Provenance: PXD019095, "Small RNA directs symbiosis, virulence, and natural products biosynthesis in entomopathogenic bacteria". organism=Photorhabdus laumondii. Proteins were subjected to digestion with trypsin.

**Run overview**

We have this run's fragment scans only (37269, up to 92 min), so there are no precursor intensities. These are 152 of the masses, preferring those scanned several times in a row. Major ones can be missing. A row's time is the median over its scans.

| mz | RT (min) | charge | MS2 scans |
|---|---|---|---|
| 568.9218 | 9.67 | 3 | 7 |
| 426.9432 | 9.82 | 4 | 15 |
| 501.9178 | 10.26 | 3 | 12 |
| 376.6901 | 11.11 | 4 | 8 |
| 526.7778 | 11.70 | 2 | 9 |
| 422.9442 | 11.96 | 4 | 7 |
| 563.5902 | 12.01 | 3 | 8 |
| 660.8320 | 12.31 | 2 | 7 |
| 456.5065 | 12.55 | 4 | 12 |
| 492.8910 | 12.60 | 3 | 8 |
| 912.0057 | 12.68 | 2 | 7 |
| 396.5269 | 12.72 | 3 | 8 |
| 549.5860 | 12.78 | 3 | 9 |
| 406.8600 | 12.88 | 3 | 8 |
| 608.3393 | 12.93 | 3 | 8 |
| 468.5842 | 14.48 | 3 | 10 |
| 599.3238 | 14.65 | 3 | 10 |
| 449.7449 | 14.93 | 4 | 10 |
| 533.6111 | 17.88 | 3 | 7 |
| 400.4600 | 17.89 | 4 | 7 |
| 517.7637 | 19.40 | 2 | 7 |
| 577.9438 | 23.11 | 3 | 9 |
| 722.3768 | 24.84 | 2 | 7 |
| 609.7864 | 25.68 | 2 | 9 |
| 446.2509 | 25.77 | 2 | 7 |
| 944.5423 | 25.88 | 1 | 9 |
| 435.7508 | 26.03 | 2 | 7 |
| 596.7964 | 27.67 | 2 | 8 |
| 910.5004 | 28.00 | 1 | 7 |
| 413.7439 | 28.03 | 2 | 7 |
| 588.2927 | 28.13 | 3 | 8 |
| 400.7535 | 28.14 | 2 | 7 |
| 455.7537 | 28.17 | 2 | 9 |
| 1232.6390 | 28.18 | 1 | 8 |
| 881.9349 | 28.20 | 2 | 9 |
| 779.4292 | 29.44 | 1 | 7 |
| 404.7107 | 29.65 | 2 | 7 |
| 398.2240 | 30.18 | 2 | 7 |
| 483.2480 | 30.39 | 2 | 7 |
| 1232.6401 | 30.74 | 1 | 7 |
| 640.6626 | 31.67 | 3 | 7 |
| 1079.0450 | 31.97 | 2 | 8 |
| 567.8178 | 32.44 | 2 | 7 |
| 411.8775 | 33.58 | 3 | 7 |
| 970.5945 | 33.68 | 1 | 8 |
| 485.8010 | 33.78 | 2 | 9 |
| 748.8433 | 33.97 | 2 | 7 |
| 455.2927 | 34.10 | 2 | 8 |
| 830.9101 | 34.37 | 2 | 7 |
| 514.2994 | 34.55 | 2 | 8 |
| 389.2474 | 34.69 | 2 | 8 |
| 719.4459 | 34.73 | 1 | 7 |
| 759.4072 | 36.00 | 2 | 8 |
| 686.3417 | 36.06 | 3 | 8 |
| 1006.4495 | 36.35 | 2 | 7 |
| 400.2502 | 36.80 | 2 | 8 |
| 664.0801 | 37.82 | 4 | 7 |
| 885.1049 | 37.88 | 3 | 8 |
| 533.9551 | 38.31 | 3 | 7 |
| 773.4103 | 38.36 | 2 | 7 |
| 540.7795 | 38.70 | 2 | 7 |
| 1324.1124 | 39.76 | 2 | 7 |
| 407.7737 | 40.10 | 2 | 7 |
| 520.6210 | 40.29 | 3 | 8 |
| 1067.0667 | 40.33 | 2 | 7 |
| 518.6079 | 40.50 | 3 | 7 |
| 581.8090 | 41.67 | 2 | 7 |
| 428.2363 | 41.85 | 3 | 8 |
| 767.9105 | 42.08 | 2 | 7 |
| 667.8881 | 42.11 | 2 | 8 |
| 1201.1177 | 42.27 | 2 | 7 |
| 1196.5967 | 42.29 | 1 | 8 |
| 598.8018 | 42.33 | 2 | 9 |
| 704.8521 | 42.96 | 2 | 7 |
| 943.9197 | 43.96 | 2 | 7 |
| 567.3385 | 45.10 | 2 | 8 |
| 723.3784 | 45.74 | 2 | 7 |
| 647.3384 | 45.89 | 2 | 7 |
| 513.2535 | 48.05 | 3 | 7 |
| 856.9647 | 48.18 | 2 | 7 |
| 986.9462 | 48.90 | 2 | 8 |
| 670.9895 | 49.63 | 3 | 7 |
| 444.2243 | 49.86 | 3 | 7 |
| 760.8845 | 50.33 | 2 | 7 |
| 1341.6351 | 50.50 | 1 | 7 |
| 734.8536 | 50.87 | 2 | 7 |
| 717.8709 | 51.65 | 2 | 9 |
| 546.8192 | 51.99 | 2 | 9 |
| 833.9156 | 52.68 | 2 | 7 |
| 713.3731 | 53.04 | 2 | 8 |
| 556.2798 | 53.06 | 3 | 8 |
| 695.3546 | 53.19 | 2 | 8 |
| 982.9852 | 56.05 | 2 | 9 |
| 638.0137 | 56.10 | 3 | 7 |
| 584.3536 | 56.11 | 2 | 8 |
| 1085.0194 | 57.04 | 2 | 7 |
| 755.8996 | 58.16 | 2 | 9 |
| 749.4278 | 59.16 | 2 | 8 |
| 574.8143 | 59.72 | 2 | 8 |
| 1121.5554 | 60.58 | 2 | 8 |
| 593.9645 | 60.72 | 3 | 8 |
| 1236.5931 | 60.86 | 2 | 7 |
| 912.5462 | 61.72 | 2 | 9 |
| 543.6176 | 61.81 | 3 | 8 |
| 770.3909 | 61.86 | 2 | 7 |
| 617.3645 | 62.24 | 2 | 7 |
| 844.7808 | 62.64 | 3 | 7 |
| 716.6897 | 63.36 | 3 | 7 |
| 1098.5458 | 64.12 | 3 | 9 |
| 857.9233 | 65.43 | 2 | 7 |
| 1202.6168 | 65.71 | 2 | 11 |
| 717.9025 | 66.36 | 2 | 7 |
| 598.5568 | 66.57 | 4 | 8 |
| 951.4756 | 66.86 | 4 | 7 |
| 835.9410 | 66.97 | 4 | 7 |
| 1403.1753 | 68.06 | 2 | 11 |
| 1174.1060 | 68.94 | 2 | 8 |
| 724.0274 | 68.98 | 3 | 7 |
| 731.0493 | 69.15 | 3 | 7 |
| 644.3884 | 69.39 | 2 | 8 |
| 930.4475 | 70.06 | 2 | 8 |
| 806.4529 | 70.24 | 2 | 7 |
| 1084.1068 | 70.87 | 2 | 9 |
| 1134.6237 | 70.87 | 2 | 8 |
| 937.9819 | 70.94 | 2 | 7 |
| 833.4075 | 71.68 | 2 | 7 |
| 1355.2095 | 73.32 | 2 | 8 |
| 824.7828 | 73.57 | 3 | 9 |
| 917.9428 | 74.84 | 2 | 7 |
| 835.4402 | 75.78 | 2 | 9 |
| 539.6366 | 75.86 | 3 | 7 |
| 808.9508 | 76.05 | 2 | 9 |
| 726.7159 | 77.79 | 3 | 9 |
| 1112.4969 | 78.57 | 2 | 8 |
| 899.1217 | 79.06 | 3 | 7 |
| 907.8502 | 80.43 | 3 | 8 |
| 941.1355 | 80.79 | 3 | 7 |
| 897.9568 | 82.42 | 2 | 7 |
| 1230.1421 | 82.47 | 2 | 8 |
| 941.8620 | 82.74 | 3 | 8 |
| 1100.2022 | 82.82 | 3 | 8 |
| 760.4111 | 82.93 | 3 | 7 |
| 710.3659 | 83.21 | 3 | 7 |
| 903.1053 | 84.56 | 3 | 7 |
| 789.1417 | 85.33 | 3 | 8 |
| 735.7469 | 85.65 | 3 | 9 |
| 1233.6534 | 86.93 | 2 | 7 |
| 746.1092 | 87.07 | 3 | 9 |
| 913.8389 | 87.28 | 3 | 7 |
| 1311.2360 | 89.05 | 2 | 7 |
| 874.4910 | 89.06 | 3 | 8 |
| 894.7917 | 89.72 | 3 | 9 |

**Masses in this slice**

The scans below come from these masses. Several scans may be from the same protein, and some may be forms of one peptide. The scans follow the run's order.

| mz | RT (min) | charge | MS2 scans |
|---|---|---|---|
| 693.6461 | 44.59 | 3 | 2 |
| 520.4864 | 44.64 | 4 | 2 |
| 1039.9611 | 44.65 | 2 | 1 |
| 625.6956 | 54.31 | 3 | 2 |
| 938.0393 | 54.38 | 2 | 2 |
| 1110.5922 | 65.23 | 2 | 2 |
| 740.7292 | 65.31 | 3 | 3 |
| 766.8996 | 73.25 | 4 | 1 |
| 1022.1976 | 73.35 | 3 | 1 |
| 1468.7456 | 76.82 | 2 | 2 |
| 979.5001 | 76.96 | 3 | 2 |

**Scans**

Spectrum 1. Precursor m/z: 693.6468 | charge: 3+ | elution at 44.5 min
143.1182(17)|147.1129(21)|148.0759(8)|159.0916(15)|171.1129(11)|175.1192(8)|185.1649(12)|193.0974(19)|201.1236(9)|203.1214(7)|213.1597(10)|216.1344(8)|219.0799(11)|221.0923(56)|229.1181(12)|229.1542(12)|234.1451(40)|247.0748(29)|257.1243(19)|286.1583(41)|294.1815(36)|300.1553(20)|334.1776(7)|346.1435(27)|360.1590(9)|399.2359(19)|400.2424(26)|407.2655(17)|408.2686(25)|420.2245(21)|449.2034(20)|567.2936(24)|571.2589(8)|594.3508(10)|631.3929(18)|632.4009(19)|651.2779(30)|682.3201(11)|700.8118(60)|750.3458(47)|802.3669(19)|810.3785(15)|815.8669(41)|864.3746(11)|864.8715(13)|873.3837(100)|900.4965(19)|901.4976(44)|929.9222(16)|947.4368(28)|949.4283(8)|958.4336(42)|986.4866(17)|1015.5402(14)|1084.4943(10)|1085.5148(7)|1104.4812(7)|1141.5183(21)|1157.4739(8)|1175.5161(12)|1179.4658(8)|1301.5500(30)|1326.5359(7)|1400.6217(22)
Interpreted peaks:
147.11 y(1)
234.15 y(2)
420.22 y(3)
567.29 y(4)
682.32 y(5)
810.38 y(6)
947.44 y(7)
1084.49 y(8)
1141.52 y(9)
571.26 y(9)²⁺
1301.55 y(10)
651.28 y(10)²⁺
1400.62 y(11)
700.81 y(11)²⁺
750.35 y(12)²⁺
815.87 y(13)²⁺
873.38 y(14)²⁺
929.92 y(15)²⁺
958.43 y(16)²⁺
221.09 b(2)
334.18 b(3)
449.20 b(4)
216.13 y(2)-H2O
864.37 y(14)-H2O²⁺
864.87 y(14)-NH3²⁺
949.43 y(16)-H2O²⁺
193.10 a(2)
143.12 int GI-CO
171.11 int GI
201.12 int ID-CO
219.08 int DM-CO
229.12 int ID
247.07 int DM
346.14 int DMV
360.16 int IDM
159.09 immonium W
1085.51 y(8) M+1
Sequences that fit:
1. YGIDMVVC[Carbamidomethyl]GHHQDFWSK (0.99)
Source protein: Universal stress protein A (uspA, P60004)

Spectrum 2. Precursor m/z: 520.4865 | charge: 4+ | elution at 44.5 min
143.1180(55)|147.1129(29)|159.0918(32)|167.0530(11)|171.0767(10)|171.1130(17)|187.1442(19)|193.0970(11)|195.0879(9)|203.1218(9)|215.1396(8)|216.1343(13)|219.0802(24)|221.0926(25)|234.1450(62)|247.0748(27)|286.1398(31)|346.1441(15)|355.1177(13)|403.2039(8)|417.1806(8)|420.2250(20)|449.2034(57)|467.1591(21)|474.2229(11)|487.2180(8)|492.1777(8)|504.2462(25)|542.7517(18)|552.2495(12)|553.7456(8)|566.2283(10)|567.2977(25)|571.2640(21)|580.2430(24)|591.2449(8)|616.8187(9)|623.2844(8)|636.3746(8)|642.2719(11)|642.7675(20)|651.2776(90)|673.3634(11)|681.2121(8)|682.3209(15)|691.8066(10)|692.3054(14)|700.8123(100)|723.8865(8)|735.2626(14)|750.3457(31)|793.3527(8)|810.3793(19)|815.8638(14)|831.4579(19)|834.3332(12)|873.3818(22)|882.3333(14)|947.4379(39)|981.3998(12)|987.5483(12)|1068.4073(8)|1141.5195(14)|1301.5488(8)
Same neutral mass as scan 1, at another charge and at about the same time. Shared peaks include that scan's y(9), y(9)²⁺, y(10), y(10)²⁺, y(11)²⁺, y(12)²⁺, y(13)²⁺ and y(14)²⁺.
Interpreted peaks:
147.11 y(1)
234.15 y(2)
420.23 y(3)
567.30 y(4)
682.32 y(5)
810.38 y(6)
947.44 y(7)
474.22 y(7)²⁺
542.75 y(8)²⁺
1141.52 y(9)
571.26 y(9)²⁺
1301.55 y(10)
651.28 y(10)²⁺
700.81 y(11)²⁺
750.35 y(12)²⁺
815.86 y(13)²⁺
873.38 y(14)²⁺
221.09 b(2)
449.20 b(4)
580.24 b(5)
216.13 y(2)-H2O
793.35 y(6)-NH3
642.27 y(10)-H2O²⁺
642.77 y(10)-NH3²⁺
691.81 y(11)-H2O²⁺
692.31 y(11)-NH3²⁺
193.10 a(2)
552.25 a(5)
143.12 int GI-CO
171.11 int GI
195.09 int GH
219.08 int DM-CO
247.07 int DM
286.14 int GID
346.14 int DMV
355.12 int C[Carbamidomethyl]GH
417.18 int GIDM
492.18 int C[Carbamidomethyl]GHH
159.09 immonium W
Sequences that fit:
1. YGIDMVVC[Carbamidomethyl]GHHQDFWSK (0.99)
Source protein: Universal stress protein A (uspA, P60004)

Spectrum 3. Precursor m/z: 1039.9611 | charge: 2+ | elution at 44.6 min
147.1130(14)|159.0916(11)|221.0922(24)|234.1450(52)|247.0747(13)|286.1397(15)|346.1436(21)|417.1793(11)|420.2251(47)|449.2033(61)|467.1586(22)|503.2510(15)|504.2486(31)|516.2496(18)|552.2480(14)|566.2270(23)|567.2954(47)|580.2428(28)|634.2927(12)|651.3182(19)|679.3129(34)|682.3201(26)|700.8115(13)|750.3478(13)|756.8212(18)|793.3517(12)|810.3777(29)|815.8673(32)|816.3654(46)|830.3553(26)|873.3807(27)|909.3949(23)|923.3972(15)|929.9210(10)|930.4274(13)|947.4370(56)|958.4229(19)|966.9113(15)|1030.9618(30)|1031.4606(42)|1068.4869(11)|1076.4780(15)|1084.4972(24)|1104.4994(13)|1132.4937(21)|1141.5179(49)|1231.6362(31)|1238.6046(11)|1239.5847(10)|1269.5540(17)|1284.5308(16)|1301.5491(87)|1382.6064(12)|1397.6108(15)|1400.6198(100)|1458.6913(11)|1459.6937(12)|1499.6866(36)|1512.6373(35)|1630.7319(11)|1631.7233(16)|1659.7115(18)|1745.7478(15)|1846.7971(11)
The same neutral mass as scan 2, at another charge and at about the same time. Shared peaks include that scan's y(6), y(7), y(9), y(10), y(11)²⁺, y(12)²⁺, y(13)²⁺ and y(14)²⁺.
Interpreted peaks:
147.11 y(1)
234.15 y(2)
420.23 y(3)
567.30 y(4)
682.32 y(5)
810.38 y(6)
947.44 y(7)
1084.50 y(8)
1141.52 y(9)
1301.55 y(10)
1400.62 y(11)
700.81 y(11)²⁺
1499.69 y(12)
750.35 y(12)²⁺
1630.73 y(13)
815.87 y(13)²⁺
1745.75 y(14)
873.38 y(14)²⁺
929.92 y(15)²⁺
221.09 b(2)
449.20 b(4)
580.24 b(5)
679.31 b(6)
1132.49 b(10)
1269.55 b(11)
1397.61 b(12)
1512.64 b(13)
756.82 b(13)²⁺
1659.71 b(14)
830.36 b(14)²⁺
923.40 b(15)²⁺
966.91 b(16)²⁺
793.35 y(6)-NH3
1284.53 y(10)-NH3
1382.61 y(11)-H2O
552.25 a(5)
651.32 a(6)
1104.50 a(10)
1631.72 a(14)
1030.96 prec-H2O²⁺
1031.46 prec-NH3²⁺
247.07 int DM
286.14 int GID
346.14 int DMV
417.18 int GIDM
159.09 immonium W
816.37 y(13)²⁺ M+1
930.43 y(15)²⁺ M+1
Sequences that fit:
1. YGIDMVVC[Carbamidomethyl]GHHQDFWSK (0.99)
Source protein: Universal stress protein A (uspA, P60004)

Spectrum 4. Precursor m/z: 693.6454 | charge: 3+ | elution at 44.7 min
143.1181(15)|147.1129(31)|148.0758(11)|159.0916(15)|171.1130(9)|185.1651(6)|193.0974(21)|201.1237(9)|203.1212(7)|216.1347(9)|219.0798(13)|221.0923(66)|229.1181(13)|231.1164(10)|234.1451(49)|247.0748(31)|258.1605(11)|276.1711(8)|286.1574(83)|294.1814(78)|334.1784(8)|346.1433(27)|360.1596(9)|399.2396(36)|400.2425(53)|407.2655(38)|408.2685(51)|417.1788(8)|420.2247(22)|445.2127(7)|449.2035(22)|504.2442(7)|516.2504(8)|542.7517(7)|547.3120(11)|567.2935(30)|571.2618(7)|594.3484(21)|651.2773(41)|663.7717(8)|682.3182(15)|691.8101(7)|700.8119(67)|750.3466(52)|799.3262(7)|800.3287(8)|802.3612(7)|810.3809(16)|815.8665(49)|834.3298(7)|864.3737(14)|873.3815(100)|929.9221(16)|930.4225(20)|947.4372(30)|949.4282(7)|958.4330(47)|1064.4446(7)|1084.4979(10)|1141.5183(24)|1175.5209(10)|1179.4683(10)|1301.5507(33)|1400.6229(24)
The same neutral mass as scan 2, at another charge and at about the same time. Shared peaks include that scan's y(9), y(9)²⁺, y(10), y(10)²⁺, y(11)²⁺, y(12)²⁺, y(13)²⁺ and y(14)²⁺.
Interpreted peaks:
147.11 y(1)
234.15 y(2)
420.22 y(3)
567.29 y(4)
682.32 y(5)
810.38 y(6)
947.44 y(7)
1084.50 y(8)
542.75 y(8)²⁺
1141.52 y(9)
571.26 y(9)²⁺
1301.55 y(10)
651.28 y(10)²⁺
1400.62 y(11)
700.81 y(11)²⁺
750.35 y(12)²⁺
815.87 y(13)²⁺
873.38 y(14)²⁺
929.92 y(15)²⁺
958.43 y(16)²⁺
221.09 b(2)
334.18 b(3)
449.20 b(4)
216.13 y(2)-H2O
691.81 y(11)-H2O²⁺
864.37 y(14)-H2O²⁺
949.43 y(16)-H2O²⁺
193.10 a(2)
143.12 int GI-CO
171.11 int GI
201.12 int ID-CO
203.12 int MV-CO
219.08 int DM-CO
229.12 int ID
231.12 int MV
247.07 int DM
346.14 int DMV
360.16 int IDM
417.18 int GIDM
445.21 int DMVV
159.09 immonium W
930.42 y(15)²⁺ M+1
Sequences that fit:
1. YGIDMVVC[Carbamidomethyl]GHHQDFWSK (0.99)
Source protein: Universal stress protein A (uspA, P60004)

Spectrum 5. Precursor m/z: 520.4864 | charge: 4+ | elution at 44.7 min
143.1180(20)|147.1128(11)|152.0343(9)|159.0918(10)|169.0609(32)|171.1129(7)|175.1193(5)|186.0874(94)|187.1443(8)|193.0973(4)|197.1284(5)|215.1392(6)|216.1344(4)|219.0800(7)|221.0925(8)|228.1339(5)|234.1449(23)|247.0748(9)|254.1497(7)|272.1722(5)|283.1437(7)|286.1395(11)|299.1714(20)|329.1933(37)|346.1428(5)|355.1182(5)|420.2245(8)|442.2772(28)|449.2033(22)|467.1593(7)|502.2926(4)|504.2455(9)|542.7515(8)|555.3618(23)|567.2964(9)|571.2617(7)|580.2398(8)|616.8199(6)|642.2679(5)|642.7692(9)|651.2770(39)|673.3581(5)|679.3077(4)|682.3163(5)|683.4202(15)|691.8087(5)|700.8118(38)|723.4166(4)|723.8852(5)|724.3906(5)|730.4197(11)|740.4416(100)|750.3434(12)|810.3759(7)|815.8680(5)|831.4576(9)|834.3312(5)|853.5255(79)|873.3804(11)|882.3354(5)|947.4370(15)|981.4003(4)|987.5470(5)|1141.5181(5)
The same precursor as scan 2 and at about the same time. Shared peaks include that scan's y(8)²⁺, y(9), y(9)²⁺, y(10)²⁺, y(11)²⁺, y(12)²⁺, y(13)²⁺ and y(14)²⁺.
Interpreted peaks:
147.11 y(1)
234.14 y(2)
420.22 y(3)
567.30 y(4)
682.32 y(5)
810.38 y(6)
947.44 y(7)
542.75 y(8)²⁺
1141.52 y(9)
571.26 y(9)²⁺
651.28 y(10)²⁺
700.81 y(11)²⁺
750.34 y(12)²⁺
815.87 y(13)²⁺
873.38 y(14)²⁺
221.09 b(2)
449.20 b(4)
580.24 b(5)
679.31 b(6)
216.13 y(2)-H2O
642.27 y(10)-H2O²⁺
642.77 y(10)-NH3²⁺
691.81 y(11)-H2O²⁺
193.10 a(2)
286.14 int GID
346.14 int DMV
355.12 int C[Carbamidomethyl]GH
159.09 immonium W
Sequences that fit:
1. YGIDMVVC[Carbamidomethyl]GHHQDFWSK (0.99)
Source protein: Universal stress protein A (uspA, P60004)

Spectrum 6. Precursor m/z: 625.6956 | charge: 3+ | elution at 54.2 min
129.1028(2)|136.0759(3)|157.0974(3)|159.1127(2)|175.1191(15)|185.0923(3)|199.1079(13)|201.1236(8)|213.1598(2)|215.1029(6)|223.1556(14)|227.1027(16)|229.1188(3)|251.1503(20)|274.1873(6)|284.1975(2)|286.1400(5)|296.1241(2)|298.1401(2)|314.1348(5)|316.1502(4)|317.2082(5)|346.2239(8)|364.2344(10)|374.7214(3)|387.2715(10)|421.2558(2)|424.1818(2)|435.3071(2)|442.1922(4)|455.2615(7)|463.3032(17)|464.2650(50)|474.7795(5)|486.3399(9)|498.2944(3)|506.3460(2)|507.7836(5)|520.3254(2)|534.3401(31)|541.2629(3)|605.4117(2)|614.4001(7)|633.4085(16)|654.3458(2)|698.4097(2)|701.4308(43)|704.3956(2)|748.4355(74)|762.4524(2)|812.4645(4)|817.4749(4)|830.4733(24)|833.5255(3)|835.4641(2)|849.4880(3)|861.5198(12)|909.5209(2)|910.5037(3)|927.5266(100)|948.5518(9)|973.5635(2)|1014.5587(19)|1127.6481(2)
Interpreted peaks:
175.12 y(1)
274.19 y(2)
387.27 y(3)
486.34 y(4)
614.40 y(5)
701.43 y(6)
830.47 y(7)
927.53 y(8)
464.27 y(8)²⁺
1014.56 y(9)
507.78 y(9)²⁺
1127.65 y(10)
251.15 b(2)
364.23 b(3)
463.30 b(4)
534.34 b(5)
633.41 b(6)
317.21 b(6)²⁺
748.44 b(7)
374.72 b(7)²⁺
861.52 b(8)
948.55 b(9)
474.78 b(9)²⁺
812.46 y(7)-H2O
909.52 y(8)-H2O
910.50 y(8)-NH3
455.26 y(8)-H2O²⁺
346.22 b(3)-H2O
223.16 a(2)
435.31 a(4)
506.35 a(5)
605.41 a(6)
833.53 a(8)
157.10 int SP-CO
185.09 int SP
199.11 int PE-CO
201.12 int LS
213.16 int LV
215.10 int VD
227.10 int PE
229.12 int DL
284.20 int LVA
286.14 int AVD
296.12 int SPE-H2O
298.14 int DLS-H2O
314.13 int SPE
316.15 int DLS
442.19 int PESQ
541.26 int PESQV
654.35 int PESQVL
Sequences that fit:
1. HILVAVDLSPESQVLVR (0.99)
Source protein: Universal stress protein A (uspA, P60004)

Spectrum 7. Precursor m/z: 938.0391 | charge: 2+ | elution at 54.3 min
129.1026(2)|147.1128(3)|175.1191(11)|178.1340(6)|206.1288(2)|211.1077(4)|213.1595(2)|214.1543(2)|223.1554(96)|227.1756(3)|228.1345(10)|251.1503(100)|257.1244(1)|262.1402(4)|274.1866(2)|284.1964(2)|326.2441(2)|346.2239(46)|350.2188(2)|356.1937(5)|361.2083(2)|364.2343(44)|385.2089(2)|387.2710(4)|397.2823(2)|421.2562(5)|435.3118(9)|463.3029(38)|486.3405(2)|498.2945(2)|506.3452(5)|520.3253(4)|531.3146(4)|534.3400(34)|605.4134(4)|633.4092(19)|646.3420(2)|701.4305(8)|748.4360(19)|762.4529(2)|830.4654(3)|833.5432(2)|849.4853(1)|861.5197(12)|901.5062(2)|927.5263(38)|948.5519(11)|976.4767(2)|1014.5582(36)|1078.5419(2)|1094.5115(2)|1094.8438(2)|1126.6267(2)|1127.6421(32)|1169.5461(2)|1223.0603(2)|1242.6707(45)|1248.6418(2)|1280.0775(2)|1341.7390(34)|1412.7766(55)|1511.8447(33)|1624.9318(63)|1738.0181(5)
The same neutral mass as scan 6, at another charge and at about the same time. The peaks in common include scan 6's y(2), y(3), y(4), y(6), y(7), y(8), y(9) and y(10).
Interpreted peaks:
175.12 y(1)
274.19 y(2)
387.27 y(3)
486.34 y(4)
701.43 y(6)
830.47 y(7)
927.53 y(8)
1014.56 y(9)
1127.64 y(10)
1242.67 y(11)
1341.74 y(12)
1412.78 y(13)
1511.84 y(14)
1624.93 y(15)
1738.02 y(16)
251.15 b(2)
364.23 b(3)
463.30 b(4)
534.34 b(5)
633.41 b(6)
748.44 b(7)
861.52 b(8)
948.55 b(9)
346.22 b(3)-H2O
223.16 a(2)
435.31 a(4)
506.35 a(5)
605.41 a(6)
213.16 int LV
227.18 int IL
228.13 int QV
284.20 int LVA
326.24 int ILV
385.21 int VAVD
397.28 int ILVA
Sequences that fit:
1. HILVAVDLSPESQVLVR (0.99)
Source protein: Universal stress protein A (uspA, P60004)

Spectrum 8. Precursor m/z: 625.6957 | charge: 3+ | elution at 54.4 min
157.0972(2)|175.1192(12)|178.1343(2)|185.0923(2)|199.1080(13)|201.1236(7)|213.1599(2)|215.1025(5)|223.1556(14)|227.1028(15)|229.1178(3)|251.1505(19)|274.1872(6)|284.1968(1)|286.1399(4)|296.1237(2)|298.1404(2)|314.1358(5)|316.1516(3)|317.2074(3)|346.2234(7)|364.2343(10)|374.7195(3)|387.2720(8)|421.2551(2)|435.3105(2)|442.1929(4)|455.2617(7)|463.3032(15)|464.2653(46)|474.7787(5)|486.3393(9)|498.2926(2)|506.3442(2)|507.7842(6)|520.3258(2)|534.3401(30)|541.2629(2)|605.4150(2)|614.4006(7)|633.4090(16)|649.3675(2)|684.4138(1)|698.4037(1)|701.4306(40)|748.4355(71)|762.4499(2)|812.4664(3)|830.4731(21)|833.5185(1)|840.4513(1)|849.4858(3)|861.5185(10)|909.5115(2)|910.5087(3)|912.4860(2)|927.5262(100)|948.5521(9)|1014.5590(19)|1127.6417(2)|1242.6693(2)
The same precursor as scan 6 and at about the same time. Recurring here: scan 6's y(5), y(6), y(7), y(8), y(8)²⁺, y(9), y(9)²⁺ and y(10).
Interpreted peaks:
175.12 y(1)
274.19 y(2)
387.27 y(3)
486.34 y(4)
614.40 y(5)
701.43 y(6)
830.47 y(7)
927.53 y(8)
464.27 y(8)²⁺
1014.56 y(9)
507.78 y(9)²⁺
1127.64 y(10)
1242.67 y(11)
251.15 b(2)
364.23 b(3)
463.30 b(4)
534.34 b(5)
633.41 b(6)
317.21 b(6)²⁺
748.44 b(7)
374.72 b(7)²⁺
861.52 b(8)
948.55 b(9)
474.78 b(9)²⁺
812.47 y(7)-H2O
909.51 y(8)-H2O
455.26 y(8)-H2O²⁺
346.22 b(3)-H2O
223.16 a(2)
435.31 a(4)
506.34 a(5)
605.42 a(6)
833.52 a(8)
157.10 int SP-CO
185.09 int SP
199.11 int PE-CO
201.12 int LS
213.16 int LV
215.10 int VD
227.10 int PE
229.12 int DL
284.20 int LVA
286.14 int AVD
296.12 int SPE-H2O
298.14 int DLS-H2O
314.14 int SPE
316.15 int DLS
442.19 int PESQ
541.26 int PESQV
Sequences that fit:
1. HILVAVDLSPESQVLVR (0.99)
Source protein: Universal stress protein A (uspA, P60004)

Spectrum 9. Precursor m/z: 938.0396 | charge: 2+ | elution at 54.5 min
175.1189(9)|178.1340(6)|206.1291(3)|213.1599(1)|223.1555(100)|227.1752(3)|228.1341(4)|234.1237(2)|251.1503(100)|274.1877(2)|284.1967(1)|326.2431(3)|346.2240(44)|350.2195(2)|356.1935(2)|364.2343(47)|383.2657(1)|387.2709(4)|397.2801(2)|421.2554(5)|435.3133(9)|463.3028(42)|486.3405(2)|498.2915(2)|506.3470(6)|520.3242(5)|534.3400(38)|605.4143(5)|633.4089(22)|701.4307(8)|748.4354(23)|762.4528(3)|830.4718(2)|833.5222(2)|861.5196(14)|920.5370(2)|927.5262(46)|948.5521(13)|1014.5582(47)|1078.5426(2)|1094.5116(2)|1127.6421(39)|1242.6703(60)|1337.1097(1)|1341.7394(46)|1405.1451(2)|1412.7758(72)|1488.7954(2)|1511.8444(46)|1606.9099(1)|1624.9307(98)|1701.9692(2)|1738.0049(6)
The same neutral mass as scan 6, in a different charge state and at about the same time. Recurring here: that scan's y(2), y(3), y(4), y(6), y(7), y(8), y(9) and y(10).
Interpreted peaks:
175.12 y(1)
274.19 y(2)
387.27 y(3)
486.34 y(4)
701.43 y(6)
830.47 y(7)
927.53 y(8)
1014.56 y(9)
1127.64 y(10)
1242.67 y(11)
1341.74 y(12)
1412.78 y(13)
1511.84 y(14)
1624.93 y(15)
1738.00 y(16)
251.15 b(2)
364.23 b(3)
463.30 b(4)
534.34 b(5)
633.41 b(6)
748.44 b(7)
861.52 b(8)
948.55 b(9)
1488.80 b(14)
1606.91 y(15)-H2O
346.22 b(3)-H2O
223.16 a(2)
435.31 a(4)
506.35 a(5)
605.41 a(6)
833.52 a(8)
213.16 int LV
227.18 int IL
228.13 int QV
284.20 int LVA
326.24 int ILV
383.27 int LVAV
397.28 int ILVA
Sequences that fit:
1. HILVAVDLSPESQVLVR (0.99)
Source protein: Universal stress protein A (uspA, P60004)

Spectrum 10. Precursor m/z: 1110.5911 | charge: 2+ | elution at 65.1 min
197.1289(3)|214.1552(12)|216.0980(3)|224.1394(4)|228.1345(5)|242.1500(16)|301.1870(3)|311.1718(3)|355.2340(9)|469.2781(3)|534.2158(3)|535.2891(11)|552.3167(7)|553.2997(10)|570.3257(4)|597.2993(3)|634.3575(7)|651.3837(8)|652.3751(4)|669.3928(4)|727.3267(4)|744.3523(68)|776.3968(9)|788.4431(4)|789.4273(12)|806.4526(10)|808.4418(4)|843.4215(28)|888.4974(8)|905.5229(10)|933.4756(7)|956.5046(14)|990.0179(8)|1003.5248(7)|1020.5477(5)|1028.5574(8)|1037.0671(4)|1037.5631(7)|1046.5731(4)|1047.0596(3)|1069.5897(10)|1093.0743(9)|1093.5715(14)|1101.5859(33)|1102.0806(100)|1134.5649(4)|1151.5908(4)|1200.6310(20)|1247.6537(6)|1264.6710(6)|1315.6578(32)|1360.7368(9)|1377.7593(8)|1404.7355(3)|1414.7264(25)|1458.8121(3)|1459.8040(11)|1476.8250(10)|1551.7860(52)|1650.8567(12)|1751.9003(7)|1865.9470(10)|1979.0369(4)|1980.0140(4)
Interpreted peaks:
534.22 y(4)
744.35 y(6)
843.42 y(7)
956.50 y(8)
1069.59 y(9)
1200.63 y(10)
1315.66 y(11)
1414.73 y(12)
1551.79 y(13)
776.40 y(13)²⁺
1650.86 y(14)
1751.90 y(15)
1865.95 y(16)
933.48 y(16)²⁺
1979.04 y(17)
990.02 y(17)²⁺
242.15 b(2)
355.23 b(3)
469.28 b(4)
570.33 b(5)
669.39 b(6)
806.45 b(7)
905.52 b(8)
1020.55 b(9)
1151.59 b(10)
1264.67 b(11)
1377.76 b(12)
1476.83 b(13)
1037.07 b(18)²⁺
727.33 y(6)-NH3
1037.56 y(18)-H2O²⁺
224.14 b(2)-H2O
552.32 b(5)-H2O
553.30 b(5)-NH3
651.38 b(6)-H2O
788.44 b(7)-H2O
789.43 b(7)-NH3
888.50 b(8)-NH3
1003.52 b(9)-NH3
1134.56 b(10)-NH3
1247.65 b(11)-NH3
1360.74 b(12)-NH3
1458.81 b(13)-H2O
1459.80 b(13)-NH3
1028.56 b(18)-NH3²⁺
214.16 a(2)
1101.59 prec-H2O²⁺
1102.08 prec-NH3²⁺
197.13 int VP
216.10 int NT
228.13 int IN
597.30 int PLRDD
1980.01 y(17) M+1
Sequences that fit:
1. QLINTVHVDMLIVPLRDDE (0.99)
Source protein: Universal stress protein A (uspA, P60004)

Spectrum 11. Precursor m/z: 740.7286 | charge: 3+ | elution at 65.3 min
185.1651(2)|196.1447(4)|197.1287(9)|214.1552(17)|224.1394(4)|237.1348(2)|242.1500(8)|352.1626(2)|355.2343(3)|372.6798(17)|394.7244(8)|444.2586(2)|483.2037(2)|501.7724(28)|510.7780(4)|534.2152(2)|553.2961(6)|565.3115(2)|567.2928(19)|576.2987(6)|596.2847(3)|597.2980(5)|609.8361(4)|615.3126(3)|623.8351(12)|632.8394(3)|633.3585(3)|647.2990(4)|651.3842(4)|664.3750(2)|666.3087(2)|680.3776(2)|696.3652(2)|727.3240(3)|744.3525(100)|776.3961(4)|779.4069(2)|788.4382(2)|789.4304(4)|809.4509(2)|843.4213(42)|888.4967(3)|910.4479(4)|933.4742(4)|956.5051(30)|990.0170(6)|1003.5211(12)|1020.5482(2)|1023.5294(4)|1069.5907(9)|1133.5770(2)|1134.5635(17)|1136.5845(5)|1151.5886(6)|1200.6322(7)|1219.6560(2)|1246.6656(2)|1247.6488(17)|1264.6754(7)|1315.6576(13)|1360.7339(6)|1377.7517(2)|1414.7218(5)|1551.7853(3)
The same neutral mass as scan 10, in a different charge state and at about the same time. Shared peaks include that scan's y(9), y(10), y(11), y(12), y(13), y(13)²⁺, y(16)²⁺ and y(17)²⁺.
Interpreted peaks:
534.22 y(4)
647.30 y(5)
744.35 y(6)
372.68 y(6)²⁺
843.42 y(7)
956.51 y(8)
1069.59 y(9)
1200.63 y(10)
1315.66 y(11)
1414.72 y(12)
1551.79 y(13)
776.40 y(13)²⁺
933.47 y(16)²⁺
990.02 y(17)²⁺
242.15 b(2)
355.23 b(3)
1020.55 b(9)
510.78 b(9)²⁺
1151.59 b(10)
576.30 b(10)²⁺
1264.68 b(11)
632.84 b(11)²⁺
1377.75 b(12)
727.32 y(6)-NH3
224.14 b(2)-H2O
553.30 b(5)-NH3
651.38 b(6)-H2O
788.44 b(7)-H2O
789.43 b(7)-NH3
394.72 b(7)-H2O²⁺
888.50 b(8)-NH3
444.26 b(8)-H2O²⁺
1003.52 b(9)-NH3
501.77 b(9)-H2O²⁺
1133.58 b(10)-H2O
1134.56 b(10)-NH3
567.29 b(10)-H2O²⁺
1246.67 b(11)-H2O
1247.65 b(11)-NH3
623.84 b(11)-H2O²⁺
1360.73 b(12)-NH3
680.38 b(12)-H2O²⁺
214.16 a(2)
197.13 int VP
237.13 int VH
352.16 int HVD
483.20 int HVDM
597.30 int PLRDD
Sequences that fit:
1. QLINTVHVDMLIVPLRDDE (0.99)
Source protein: Universal stress protein A (uspA, P60004)

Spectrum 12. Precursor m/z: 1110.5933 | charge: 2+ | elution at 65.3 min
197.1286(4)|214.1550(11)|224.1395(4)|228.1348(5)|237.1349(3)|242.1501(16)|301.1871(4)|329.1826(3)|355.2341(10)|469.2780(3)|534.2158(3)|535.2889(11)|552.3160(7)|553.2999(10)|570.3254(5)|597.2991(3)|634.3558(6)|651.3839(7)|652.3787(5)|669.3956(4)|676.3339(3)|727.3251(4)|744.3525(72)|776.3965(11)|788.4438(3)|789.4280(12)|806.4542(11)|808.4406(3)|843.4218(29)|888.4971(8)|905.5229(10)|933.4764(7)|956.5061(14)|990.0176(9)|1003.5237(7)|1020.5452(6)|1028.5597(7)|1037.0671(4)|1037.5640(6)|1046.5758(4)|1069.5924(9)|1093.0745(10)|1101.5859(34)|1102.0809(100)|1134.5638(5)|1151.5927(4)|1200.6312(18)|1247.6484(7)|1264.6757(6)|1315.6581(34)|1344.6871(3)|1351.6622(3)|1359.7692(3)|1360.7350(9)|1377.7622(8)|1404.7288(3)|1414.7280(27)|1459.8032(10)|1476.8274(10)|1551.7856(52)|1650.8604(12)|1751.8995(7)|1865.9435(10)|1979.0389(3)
The same precursor as scan 10 and at about the same time. Recurring here: scan 10's y(13), y(13)²⁺, y(14), y(15), y(16), y(16)²⁺, y(17) and y(17)²⁺.
Interpreted peaks:
534.22 y(4)
744.35 y(6)
843.42 y(7)
956.51 y(8)
1069.59 y(9)
1200.63 y(10)
1315.66 y(11)
1414.73 y(12)
1551.79 y(13)
776.40 y(13)²⁺
1650.86 y(14)
1751.90 y(15)
1865.94 y(16)
933.48 y(16)²⁺
1979.04 y(17)
990.02 y(17)²⁺
242.15 b(2)
355.23 b(3)
469.28 b(4)
570.33 b(5)
669.40 b(6)
806.45 b(7)
905.52 b(8)
1020.55 b(9)
1151.59 b(10)
1264.68 b(11)
1377.76 b(12)
1476.83 b(13)
1037.07 b(18)²⁺
727.33 y(6)-NH3
1037.56 y(18)-H2O²⁺
224.14 b(2)-H2O
552.32 b(5)-H2O
553.30 b(5)-NH3
651.38 b(6)-H2O
788.44 b(7)-H2O
789.43 b(7)-NH3
888.50 b(8)-NH3
1003.52 b(9)-NH3
1134.56 b(10)-NH3
1247.65 b(11)-NH3
1360.74 b(12)-NH3
1459.80 b(13)-NH3
1028.56 b(18)-NH3²⁺
214.16 a(2)
1101.59 prec-H2O²⁺
1102.08 prec-NH3²⁺
197.13 int VP
228.13 int IN
237.13 int VH
329.18 int INT
597.30 int PLRDD
652.38 b(6)-H2O M+1
Sequences that fit:
1. QLINTVHVDMLIVPLRDDE (0.99)
Source protein: Universal stress protein A (uspA, P60004)

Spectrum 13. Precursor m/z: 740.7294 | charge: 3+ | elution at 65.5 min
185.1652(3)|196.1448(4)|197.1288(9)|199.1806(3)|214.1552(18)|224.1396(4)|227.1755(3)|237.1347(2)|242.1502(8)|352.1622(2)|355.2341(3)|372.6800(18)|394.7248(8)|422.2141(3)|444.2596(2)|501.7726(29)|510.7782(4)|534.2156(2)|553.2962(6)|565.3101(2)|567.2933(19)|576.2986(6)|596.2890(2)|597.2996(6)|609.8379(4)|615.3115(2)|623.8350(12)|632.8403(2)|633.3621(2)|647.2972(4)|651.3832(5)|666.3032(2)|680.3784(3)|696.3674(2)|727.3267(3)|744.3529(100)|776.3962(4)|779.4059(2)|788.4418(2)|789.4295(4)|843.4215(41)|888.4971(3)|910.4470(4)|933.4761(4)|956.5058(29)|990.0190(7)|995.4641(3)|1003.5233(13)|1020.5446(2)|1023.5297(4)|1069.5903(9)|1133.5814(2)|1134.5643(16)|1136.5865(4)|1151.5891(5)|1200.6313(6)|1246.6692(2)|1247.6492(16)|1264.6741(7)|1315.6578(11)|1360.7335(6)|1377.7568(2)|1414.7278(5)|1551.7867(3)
Same neutral mass as scan 10, at another charge and at about the same time. Shared peaks include that scan's y(9), y(10), y(11), y(12), y(13), y(13)²⁺, y(16)²⁺ and y(17)²⁺.
Interpreted peaks:
534.22 y(4)
647.30 y(5)
744.35 y(6)
372.68 y(6)²⁺
843.42 y(7)
422.21 y(7)²⁺
956.51 y(8)
1069.59 y(9)
1200.63 y(10)
1315.66 y(11)
1414.73 y(12)
1551.79 y(13)
776.40 y(13)²⁺
933.48 y(16)²⁺
990.02 y(17)²⁺
242.15 b(2)
355.23 b(3)
1020.54 b(9)
510.78 b(9)²⁺
1151.59 b(10)
576.30 b(10)²⁺
1264.67 b(11)
632.84 b(11)²⁺
1377.76 b(12)
727.33 y(6)-NH3
224.14 b(2)-H2O
553.30 b(5)-NH3
651.38 b(6)-H2O
788.44 b(7)-H2O
789.43 b(7)-NH3
394.72 b(7)-H2O²⁺
888.50 b(8)-NH3
444.26 b(8)-H2O²⁺
1003.52 b(9)-NH3
501.77 b(9)-H2O²⁺
1133.58 b(10)-H2O
1134.56 b(10)-NH3
567.29 b(10)-H2O²⁺
1246.67 b(11)-H2O
1247.65 b(11)-NH3
623.84 b(11)-H2O²⁺
1360.73 b(12)-NH3
680.38 b(12)-H2O²⁺
214.16 a(2)
197.13 int VP
199.18 int LI-CO
227.18 int LI
237.13 int VH
352.16 int HVD
597.30 int PLRDD
Sequences that fit:
1. QLINTVHVDMLIVPLRDDE (0.99)
Source protein: Universal stress protein A (uspA, P60004)

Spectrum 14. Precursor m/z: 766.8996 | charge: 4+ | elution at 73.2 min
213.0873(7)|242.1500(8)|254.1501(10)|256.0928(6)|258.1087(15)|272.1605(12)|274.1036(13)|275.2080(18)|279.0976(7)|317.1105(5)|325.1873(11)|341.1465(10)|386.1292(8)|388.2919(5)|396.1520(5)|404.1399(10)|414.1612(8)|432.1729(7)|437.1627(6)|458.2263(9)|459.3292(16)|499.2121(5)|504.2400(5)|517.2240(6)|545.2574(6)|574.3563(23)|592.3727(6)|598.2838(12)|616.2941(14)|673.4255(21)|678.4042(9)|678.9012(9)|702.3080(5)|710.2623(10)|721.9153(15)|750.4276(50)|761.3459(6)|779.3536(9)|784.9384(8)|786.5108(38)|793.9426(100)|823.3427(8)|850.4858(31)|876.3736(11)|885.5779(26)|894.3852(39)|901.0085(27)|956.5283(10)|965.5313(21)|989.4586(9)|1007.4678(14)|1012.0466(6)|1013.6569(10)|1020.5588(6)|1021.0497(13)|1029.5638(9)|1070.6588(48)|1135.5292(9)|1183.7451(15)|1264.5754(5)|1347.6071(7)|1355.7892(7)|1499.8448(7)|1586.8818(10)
Interpreted peaks:
275.21 y(2)
388.29 y(3)
459.33 y(4)
574.36 y(5)
673.43 y(6)
786.51 y(7)
885.58 y(8)
1070.66 y(10)
1183.75 y(11)
592.37 y(11)²⁺
1355.79 y(13)
678.40 y(13)²⁺
721.92 y(14)²⁺
1499.84 y(15)
750.43 y(15)²⁺
1586.88 y(16)
793.94 y(16)²⁺
850.49 y(17)²⁺
901.01 y(18)²⁺
965.53 y(19)²⁺
1029.56 y(20)²⁺
272.16 b(3)
458.23 b(5)
545.26 b(6)
616.29 b(7)
779.35 b(8)
894.39 b(9)
1007.47 b(10)
1135.53 b(11)
1264.58 b(12)
784.94 y(16)-H2O²⁺
956.53 y(19)-H2O²⁺
1020.56 y(20)-H2O²⁺
1021.05 y(20)-NH3²⁺
254.15 b(3)-H2O
325.19 b(4)-H2O
598.28 b(7)-H2O
761.35 b(8)-H2O
876.37 b(9)-H2O
989.46 b(10)-H2O
1347.61 b(13)-H2O
242.15 int IQ
256.09 int SAD-H2O
258.11 int QE
274.10 int SAD
279.10 int YD
317.11 int GSGD
437.16 int DSAY
678.90 y(13)²⁺ M+1
Sequences that fit:
1. ALSADSAYDIQETLSGSGDLGQVLVDAIKK (0.99)
Source protein: Universal stress protein A (uspA, P60004)

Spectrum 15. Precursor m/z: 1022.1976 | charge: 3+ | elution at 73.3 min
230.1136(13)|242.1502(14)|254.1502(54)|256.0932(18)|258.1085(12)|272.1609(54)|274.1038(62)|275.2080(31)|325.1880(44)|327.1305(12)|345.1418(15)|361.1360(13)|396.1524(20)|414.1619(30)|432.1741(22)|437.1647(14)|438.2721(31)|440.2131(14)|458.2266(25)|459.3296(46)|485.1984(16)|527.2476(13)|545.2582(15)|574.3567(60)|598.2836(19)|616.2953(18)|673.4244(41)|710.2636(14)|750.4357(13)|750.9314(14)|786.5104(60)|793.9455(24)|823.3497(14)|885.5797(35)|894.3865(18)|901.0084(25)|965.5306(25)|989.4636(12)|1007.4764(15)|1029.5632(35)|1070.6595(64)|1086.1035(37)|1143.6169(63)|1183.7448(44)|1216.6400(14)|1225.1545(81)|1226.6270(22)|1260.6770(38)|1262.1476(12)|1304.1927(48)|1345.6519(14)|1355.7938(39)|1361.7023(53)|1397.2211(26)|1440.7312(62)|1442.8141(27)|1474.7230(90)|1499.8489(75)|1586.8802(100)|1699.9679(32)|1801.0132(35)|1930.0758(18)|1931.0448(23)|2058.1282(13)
The same neutral mass as scan 14, in a different charge state and at about the same time. Shared peaks include that scan's y(13), y(15), y(15)²⁺, y(16), y(16)²⁺, y(18)²⁺, y(19)²⁺ and y(20)²⁺.
Interpreted peaks:
275.21 y(2)
459.33 y(4)
574.36 y(5)
673.42 y(6)
786.51 y(7)
885.58 y(8)
1070.66 y(10)
1183.74 y(11)
1355.79 y(13)
1442.81 y(14)
1499.85 y(15)
750.44 y(15)²⁺
1586.88 y(16)
793.95 y(16)²⁺
1699.97 y(17)
1801.01 y(18)
901.01 y(18)²⁺
1930.08 y(19)
965.53 y(19)²⁺
2058.13 y(20)
1029.56 y(20)²⁺
1086.10 y(21)²⁺
1143.62 y(22)²⁺
1225.15 y(23)²⁺
1260.68 y(24)²⁺
1304.19 y(25)²⁺
1361.70 y(26)²⁺
1397.22 y(27)²⁺
1440.73 y(28)²⁺
272.16 b(3)
458.23 b(5)
545.26 b(6)
616.30 b(7)
894.39 b(9)
1007.48 b(10)
1216.64 y(23)-NH3²⁺
254.15 b(3)-H2O
325.19 b(4)-H2O
440.21 b(5)-H2O
527.25 b(6)-H2O
598.28 b(7)-H2O
989.46 b(10)-H2O
230.11 int QE-CO
242.15 int IQ
256.09 int SAD-H2O
258.11 int QE
274.10 int SAD
345.14 int ADSA
361.14 int SADS
437.16 int DSAY
750.93 y(15)²⁺ M+1
Sequences that fit:
1. ALSADSAYDIQETLSGSGDLGQVLVDAIKK (0.99)
Source protein: Universal stress protein A (uspA, P60004)

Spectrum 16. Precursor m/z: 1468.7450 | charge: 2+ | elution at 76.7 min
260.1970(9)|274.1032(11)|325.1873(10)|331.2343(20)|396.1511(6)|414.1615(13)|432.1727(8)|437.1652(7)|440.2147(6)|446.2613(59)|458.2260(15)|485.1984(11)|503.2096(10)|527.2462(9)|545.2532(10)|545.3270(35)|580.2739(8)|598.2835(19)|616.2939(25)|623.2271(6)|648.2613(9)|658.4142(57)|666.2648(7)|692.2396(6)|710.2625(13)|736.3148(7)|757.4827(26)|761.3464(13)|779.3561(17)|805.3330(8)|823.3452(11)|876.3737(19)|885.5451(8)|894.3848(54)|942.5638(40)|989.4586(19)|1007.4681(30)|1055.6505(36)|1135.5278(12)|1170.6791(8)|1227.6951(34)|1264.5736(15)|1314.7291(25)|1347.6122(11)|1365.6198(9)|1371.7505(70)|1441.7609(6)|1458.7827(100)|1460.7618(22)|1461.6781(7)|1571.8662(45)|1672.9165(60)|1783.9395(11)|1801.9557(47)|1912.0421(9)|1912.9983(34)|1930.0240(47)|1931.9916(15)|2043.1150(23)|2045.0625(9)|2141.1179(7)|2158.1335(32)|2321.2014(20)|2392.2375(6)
Against scan 14, this peptide measures about 128.09 Da lighter. Shared peaks include that scan's b(5), b(6), b(7), b(8), b(9), b(10), b(11) and b(12). Shifted by that mass: that scan's y(3) to 260.20 (y(2) here), y(4) to 331.23 (y(3) here), y(5) to 446.26 (y(4) here), y(6) to 545.33 (y(5) here), y(7) to 658.41 (y(6) here).
Interpreted peaks:
260.20 y(2)
331.23 y(3)
446.26 y(4)
545.33 y(5)
658.41 y(6)
757.48 y(7)
885.55 y(8)
942.56 y(9)
1055.65 y(10)
1170.68 y(11)
1227.70 y(12)
1314.73 y(13)
1371.75 y(14)
1458.78 y(15)
1571.87 y(16)
1672.92 y(17)
1801.96 y(18)
1930.02 y(19)
2043.12 y(20)
2158.13 y(21)
2321.20 y(22)
458.23 b(5)
545.25 b(6)
616.29 b(7)
779.36 b(8)
894.38 b(9)
1007.47 b(10)
1135.53 b(11)
1264.57 b(12)
1365.62 b(13)
1441.76 y(15)-NH3
1783.94 y(18)-H2O
1913.00 y(19)-NH3
2141.12 y(21)-NH3
325.19 b(4)-H2O
440.21 b(5)-H2O
527.25 b(6)-H2O
598.28 b(7)-H2O
761.35 b(8)-H2O
876.37 b(9)-H2O
989.46 b(10)-H2O
1347.61 b(13)-H2O
1461.68 b(14)-NH3
274.10 int SAD
437.17 int DSAY
Sequences that fit:
1. ALSADSAYDIQETLSGSGDLGQVLVDAIK (0.99)
Source protein: Universal stress protein A (uspA, P60004)

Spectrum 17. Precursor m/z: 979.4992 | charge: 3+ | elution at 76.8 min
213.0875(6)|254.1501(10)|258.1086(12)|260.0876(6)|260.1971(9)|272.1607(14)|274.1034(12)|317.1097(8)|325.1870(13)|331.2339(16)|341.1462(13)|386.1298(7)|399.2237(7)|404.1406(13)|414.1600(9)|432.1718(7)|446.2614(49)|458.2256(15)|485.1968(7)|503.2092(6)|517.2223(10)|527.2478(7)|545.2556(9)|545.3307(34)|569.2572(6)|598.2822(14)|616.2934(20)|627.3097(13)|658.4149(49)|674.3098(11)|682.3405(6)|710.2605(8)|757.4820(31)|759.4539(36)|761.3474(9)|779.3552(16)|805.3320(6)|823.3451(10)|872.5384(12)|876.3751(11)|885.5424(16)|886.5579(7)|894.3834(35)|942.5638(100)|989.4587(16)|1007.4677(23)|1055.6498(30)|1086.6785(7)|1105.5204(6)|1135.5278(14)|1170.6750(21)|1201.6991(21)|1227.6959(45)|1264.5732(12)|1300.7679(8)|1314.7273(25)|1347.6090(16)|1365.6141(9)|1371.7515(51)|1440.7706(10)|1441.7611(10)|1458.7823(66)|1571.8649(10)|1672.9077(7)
Same neutral mass as scan 16, at another charge and at about the same time. Recurring here: scan 16's y(10), y(11), y(12), y(13), y(14), y(15), y(16) and y(17).
Interpreted peaks:
260.20 y(2)
331.23 y(3)
446.26 y(4)
545.33 y(5)
658.41 y(6)
757.48 y(7)
885.54 y(8)
942.56 y(9)
1055.65 y(10)
1170.68 y(11)
1227.70 y(12)
1314.73 y(13)
1371.75 y(14)
1458.78 y(15)
1571.86 y(16)
1672.91 y(17)
272.16 b(3)
458.23 b(5)
545.26 b(6)
616.29 b(7)
779.36 b(8)
894.38 b(9)
1007.47 b(10)
1135.53 b(11)
1264.57 b(12)
1365.61 b(13)
1440.77 y(15)-H2O
1441.76 y(15)-NH3
254.15 b(3)-H2O
325.19 b(4)-H2O
527.25 b(6)-H2O
598.28 b(7)-H2O
761.35 b(8)-H2O
876.38 b(9)-H2O
989.46 b(10)-H2O
1347.61 b(13)-H2O
258.11 int QE
260.09 int SGD
274.10 int SAD
317.11 int GSGD
399.22 int LVDA
886.56 y(8) M+1
Sequences that fit:
1. ALSADSAYDIQETLSGSGDLGQVLVDAIK (0.99)
Source protein: Universal stress protein A (uspA, P60004)

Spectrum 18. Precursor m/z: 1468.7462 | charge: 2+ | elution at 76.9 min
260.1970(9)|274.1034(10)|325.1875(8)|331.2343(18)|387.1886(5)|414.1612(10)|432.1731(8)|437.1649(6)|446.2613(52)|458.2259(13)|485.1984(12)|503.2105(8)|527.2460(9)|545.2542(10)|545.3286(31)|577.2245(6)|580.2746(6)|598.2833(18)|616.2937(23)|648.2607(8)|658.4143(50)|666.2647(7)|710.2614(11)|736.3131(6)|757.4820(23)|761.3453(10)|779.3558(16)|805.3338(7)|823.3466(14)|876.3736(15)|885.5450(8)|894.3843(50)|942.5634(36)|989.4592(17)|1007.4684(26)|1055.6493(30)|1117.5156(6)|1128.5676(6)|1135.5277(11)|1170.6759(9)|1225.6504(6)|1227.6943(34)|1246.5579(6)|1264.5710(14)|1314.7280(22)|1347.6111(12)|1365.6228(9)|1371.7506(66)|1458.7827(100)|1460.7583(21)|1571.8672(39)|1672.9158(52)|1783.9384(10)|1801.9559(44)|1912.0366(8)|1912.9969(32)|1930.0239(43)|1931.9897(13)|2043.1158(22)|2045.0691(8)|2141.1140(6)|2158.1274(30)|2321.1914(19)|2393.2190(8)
The same neutral mass as scan 17, at another charge and at about the same time. Recurring here: that scan's y(10), y(11), y(12), y(13), y(14), y(15), y(16) and y(17).
Interpreted peaks:
260.20 y(2)
331.23 y(3)
446.26 y(4)
545.33 y(5)
658.41 y(6)
757.48 y(7)
885.55 y(8)
942.56 y(9)
1055.65 y(10)
1170.68 y(11)
1227.69 y(12)
1314.73 y(13)
1371.75 y(14)
1458.78 y(15)
1571.87 y(16)
1672.92 y(17)
1801.96 y(18)
1930.02 y(19)
2043.12 y(20)
2158.13 y(21)
2321.19 y(22)
458.23 b(5)
545.25 b(6)
616.29 b(7)
779.36 b(8)
894.38 b(9)
1007.47 b(10)
1135.53 b(11)
1264.57 b(12)
1365.62 b(13)
1783.94 y(18)-H2O
1913.00 y(19)-NH3
2141.11 y(21)-NH3
325.19 b(4)-H2O
527.25 b(6)-H2O
598.28 b(7)-H2O
761.35 b(8)-H2O
876.37 b(9)-H2O
989.46 b(10)-H2O
1117.52 b(11)-H2O
1246.56 b(12)-H2O
1347.61 b(13)-H2O
274.10 int SAD
387.19 int LSAD
437.16 int DSAY
Sequences that fit:
1. ALSADSAYDIQETLSGSGDLGQVLVDAIK (0.99)
Source protein: Universal stress protein A (uspA, P60004)

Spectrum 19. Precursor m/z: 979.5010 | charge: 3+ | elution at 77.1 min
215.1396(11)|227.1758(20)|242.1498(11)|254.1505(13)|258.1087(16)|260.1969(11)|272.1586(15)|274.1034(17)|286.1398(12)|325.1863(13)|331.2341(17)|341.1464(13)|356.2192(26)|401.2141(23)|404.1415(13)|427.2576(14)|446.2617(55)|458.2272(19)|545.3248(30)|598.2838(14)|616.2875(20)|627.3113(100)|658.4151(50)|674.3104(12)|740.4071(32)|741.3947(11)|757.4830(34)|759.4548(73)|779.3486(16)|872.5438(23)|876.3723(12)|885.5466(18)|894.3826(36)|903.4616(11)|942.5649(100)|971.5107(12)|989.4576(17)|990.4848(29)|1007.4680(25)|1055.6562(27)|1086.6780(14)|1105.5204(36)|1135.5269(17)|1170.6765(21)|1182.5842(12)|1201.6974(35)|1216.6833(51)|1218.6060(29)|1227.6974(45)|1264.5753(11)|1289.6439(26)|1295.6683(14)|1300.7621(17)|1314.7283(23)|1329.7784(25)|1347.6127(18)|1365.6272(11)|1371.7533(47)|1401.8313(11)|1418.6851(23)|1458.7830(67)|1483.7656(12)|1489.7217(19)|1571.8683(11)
Same neutral mass as scan 18, in a different charge state and at about the same time. Shared peaks include scan 18's y(9), y(10), y(11), y(12), y(13), y(14), y(15) and y(16).
Interpreted peaks:
260.20 y(2)
331.23 y(3)
446.26 y(4)
545.32 y(5)
658.42 y(6)
757.48 y(7)
885.55 y(8)
942.56 y(9)
1055.66 y(10)
1170.68 y(11)
1227.70 y(12)
1314.73 y(13)
1371.75 y(14)
1458.78 y(15)
1571.87 y(16)
272.16 b(3)
458.23 b(5)
616.29 b(7)
779.35 b(8)
894.38 b(9)
1007.47 b(10)
1135.53 b(11)
1264.58 b(12)
1365.63 b(13)
254.15 b(3)-H2O
325.19 b(4)-H2O
598.28 b(7)-H2O
876.37 b(9)-H2O
989.46 b(10)-H2O
1347.61 b(13)-H2O
215.14 int TL
242.15 int IQ
258.11 int QE
274.10 int SAD
286.14 int GDL
427.26 int VLVD
Sequences that fit:
1. ALSADSAYDIQETLSGSGDLGQVLVDAIK (0.99)
Source protein: Universal stress protein A (uspA, P60004)

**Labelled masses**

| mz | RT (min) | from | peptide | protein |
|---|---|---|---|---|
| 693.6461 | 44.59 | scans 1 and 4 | YGIDMVVC[Carbamidomethyl]GHHQDFWSK | uspA |
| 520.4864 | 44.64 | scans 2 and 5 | YGIDMVVC[Carbamidomethyl]GHHQDFWSK | uspA |
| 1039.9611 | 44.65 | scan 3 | YGIDMVVC[Carbamidomethyl]GHHQDFWSK | uspA |
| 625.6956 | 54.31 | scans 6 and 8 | HILVAVDLSPESQVLVR | uspA |
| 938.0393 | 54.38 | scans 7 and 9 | HILVAVDLSPESQVLVR | uspA |
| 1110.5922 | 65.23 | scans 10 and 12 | QLINTVHVDMLIVPLRDDE | uspA |
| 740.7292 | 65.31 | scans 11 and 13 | QLINTVHVDMLIVPLRDDE | uspA |
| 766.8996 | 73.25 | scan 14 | ALSADSAYDIQETLSGSGDLGQVLVDAIKK | uspA |
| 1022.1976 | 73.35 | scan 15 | ALSADSAYDIQETLSGSGDLGQVLVDAIKK | uspA |
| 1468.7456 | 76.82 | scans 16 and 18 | ALSADSAYDIQETLSGSGDLGQVLVDAIK | uspA |
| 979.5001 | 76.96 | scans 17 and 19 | ALSADSAYDIQETLSGSGDLGQVLVDAIK | uspA |

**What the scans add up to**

- Scans 1, 2, 3, 4, 5, 6, 7, 8, 9, 10, 11, 12, 13, 14, 15, 16, 17, 18 and 19: 5 peptides of Universal stress protein A (uspA, P60004). These scans cover residues 5-21, 72-118 and 125-143 of its 143 residues.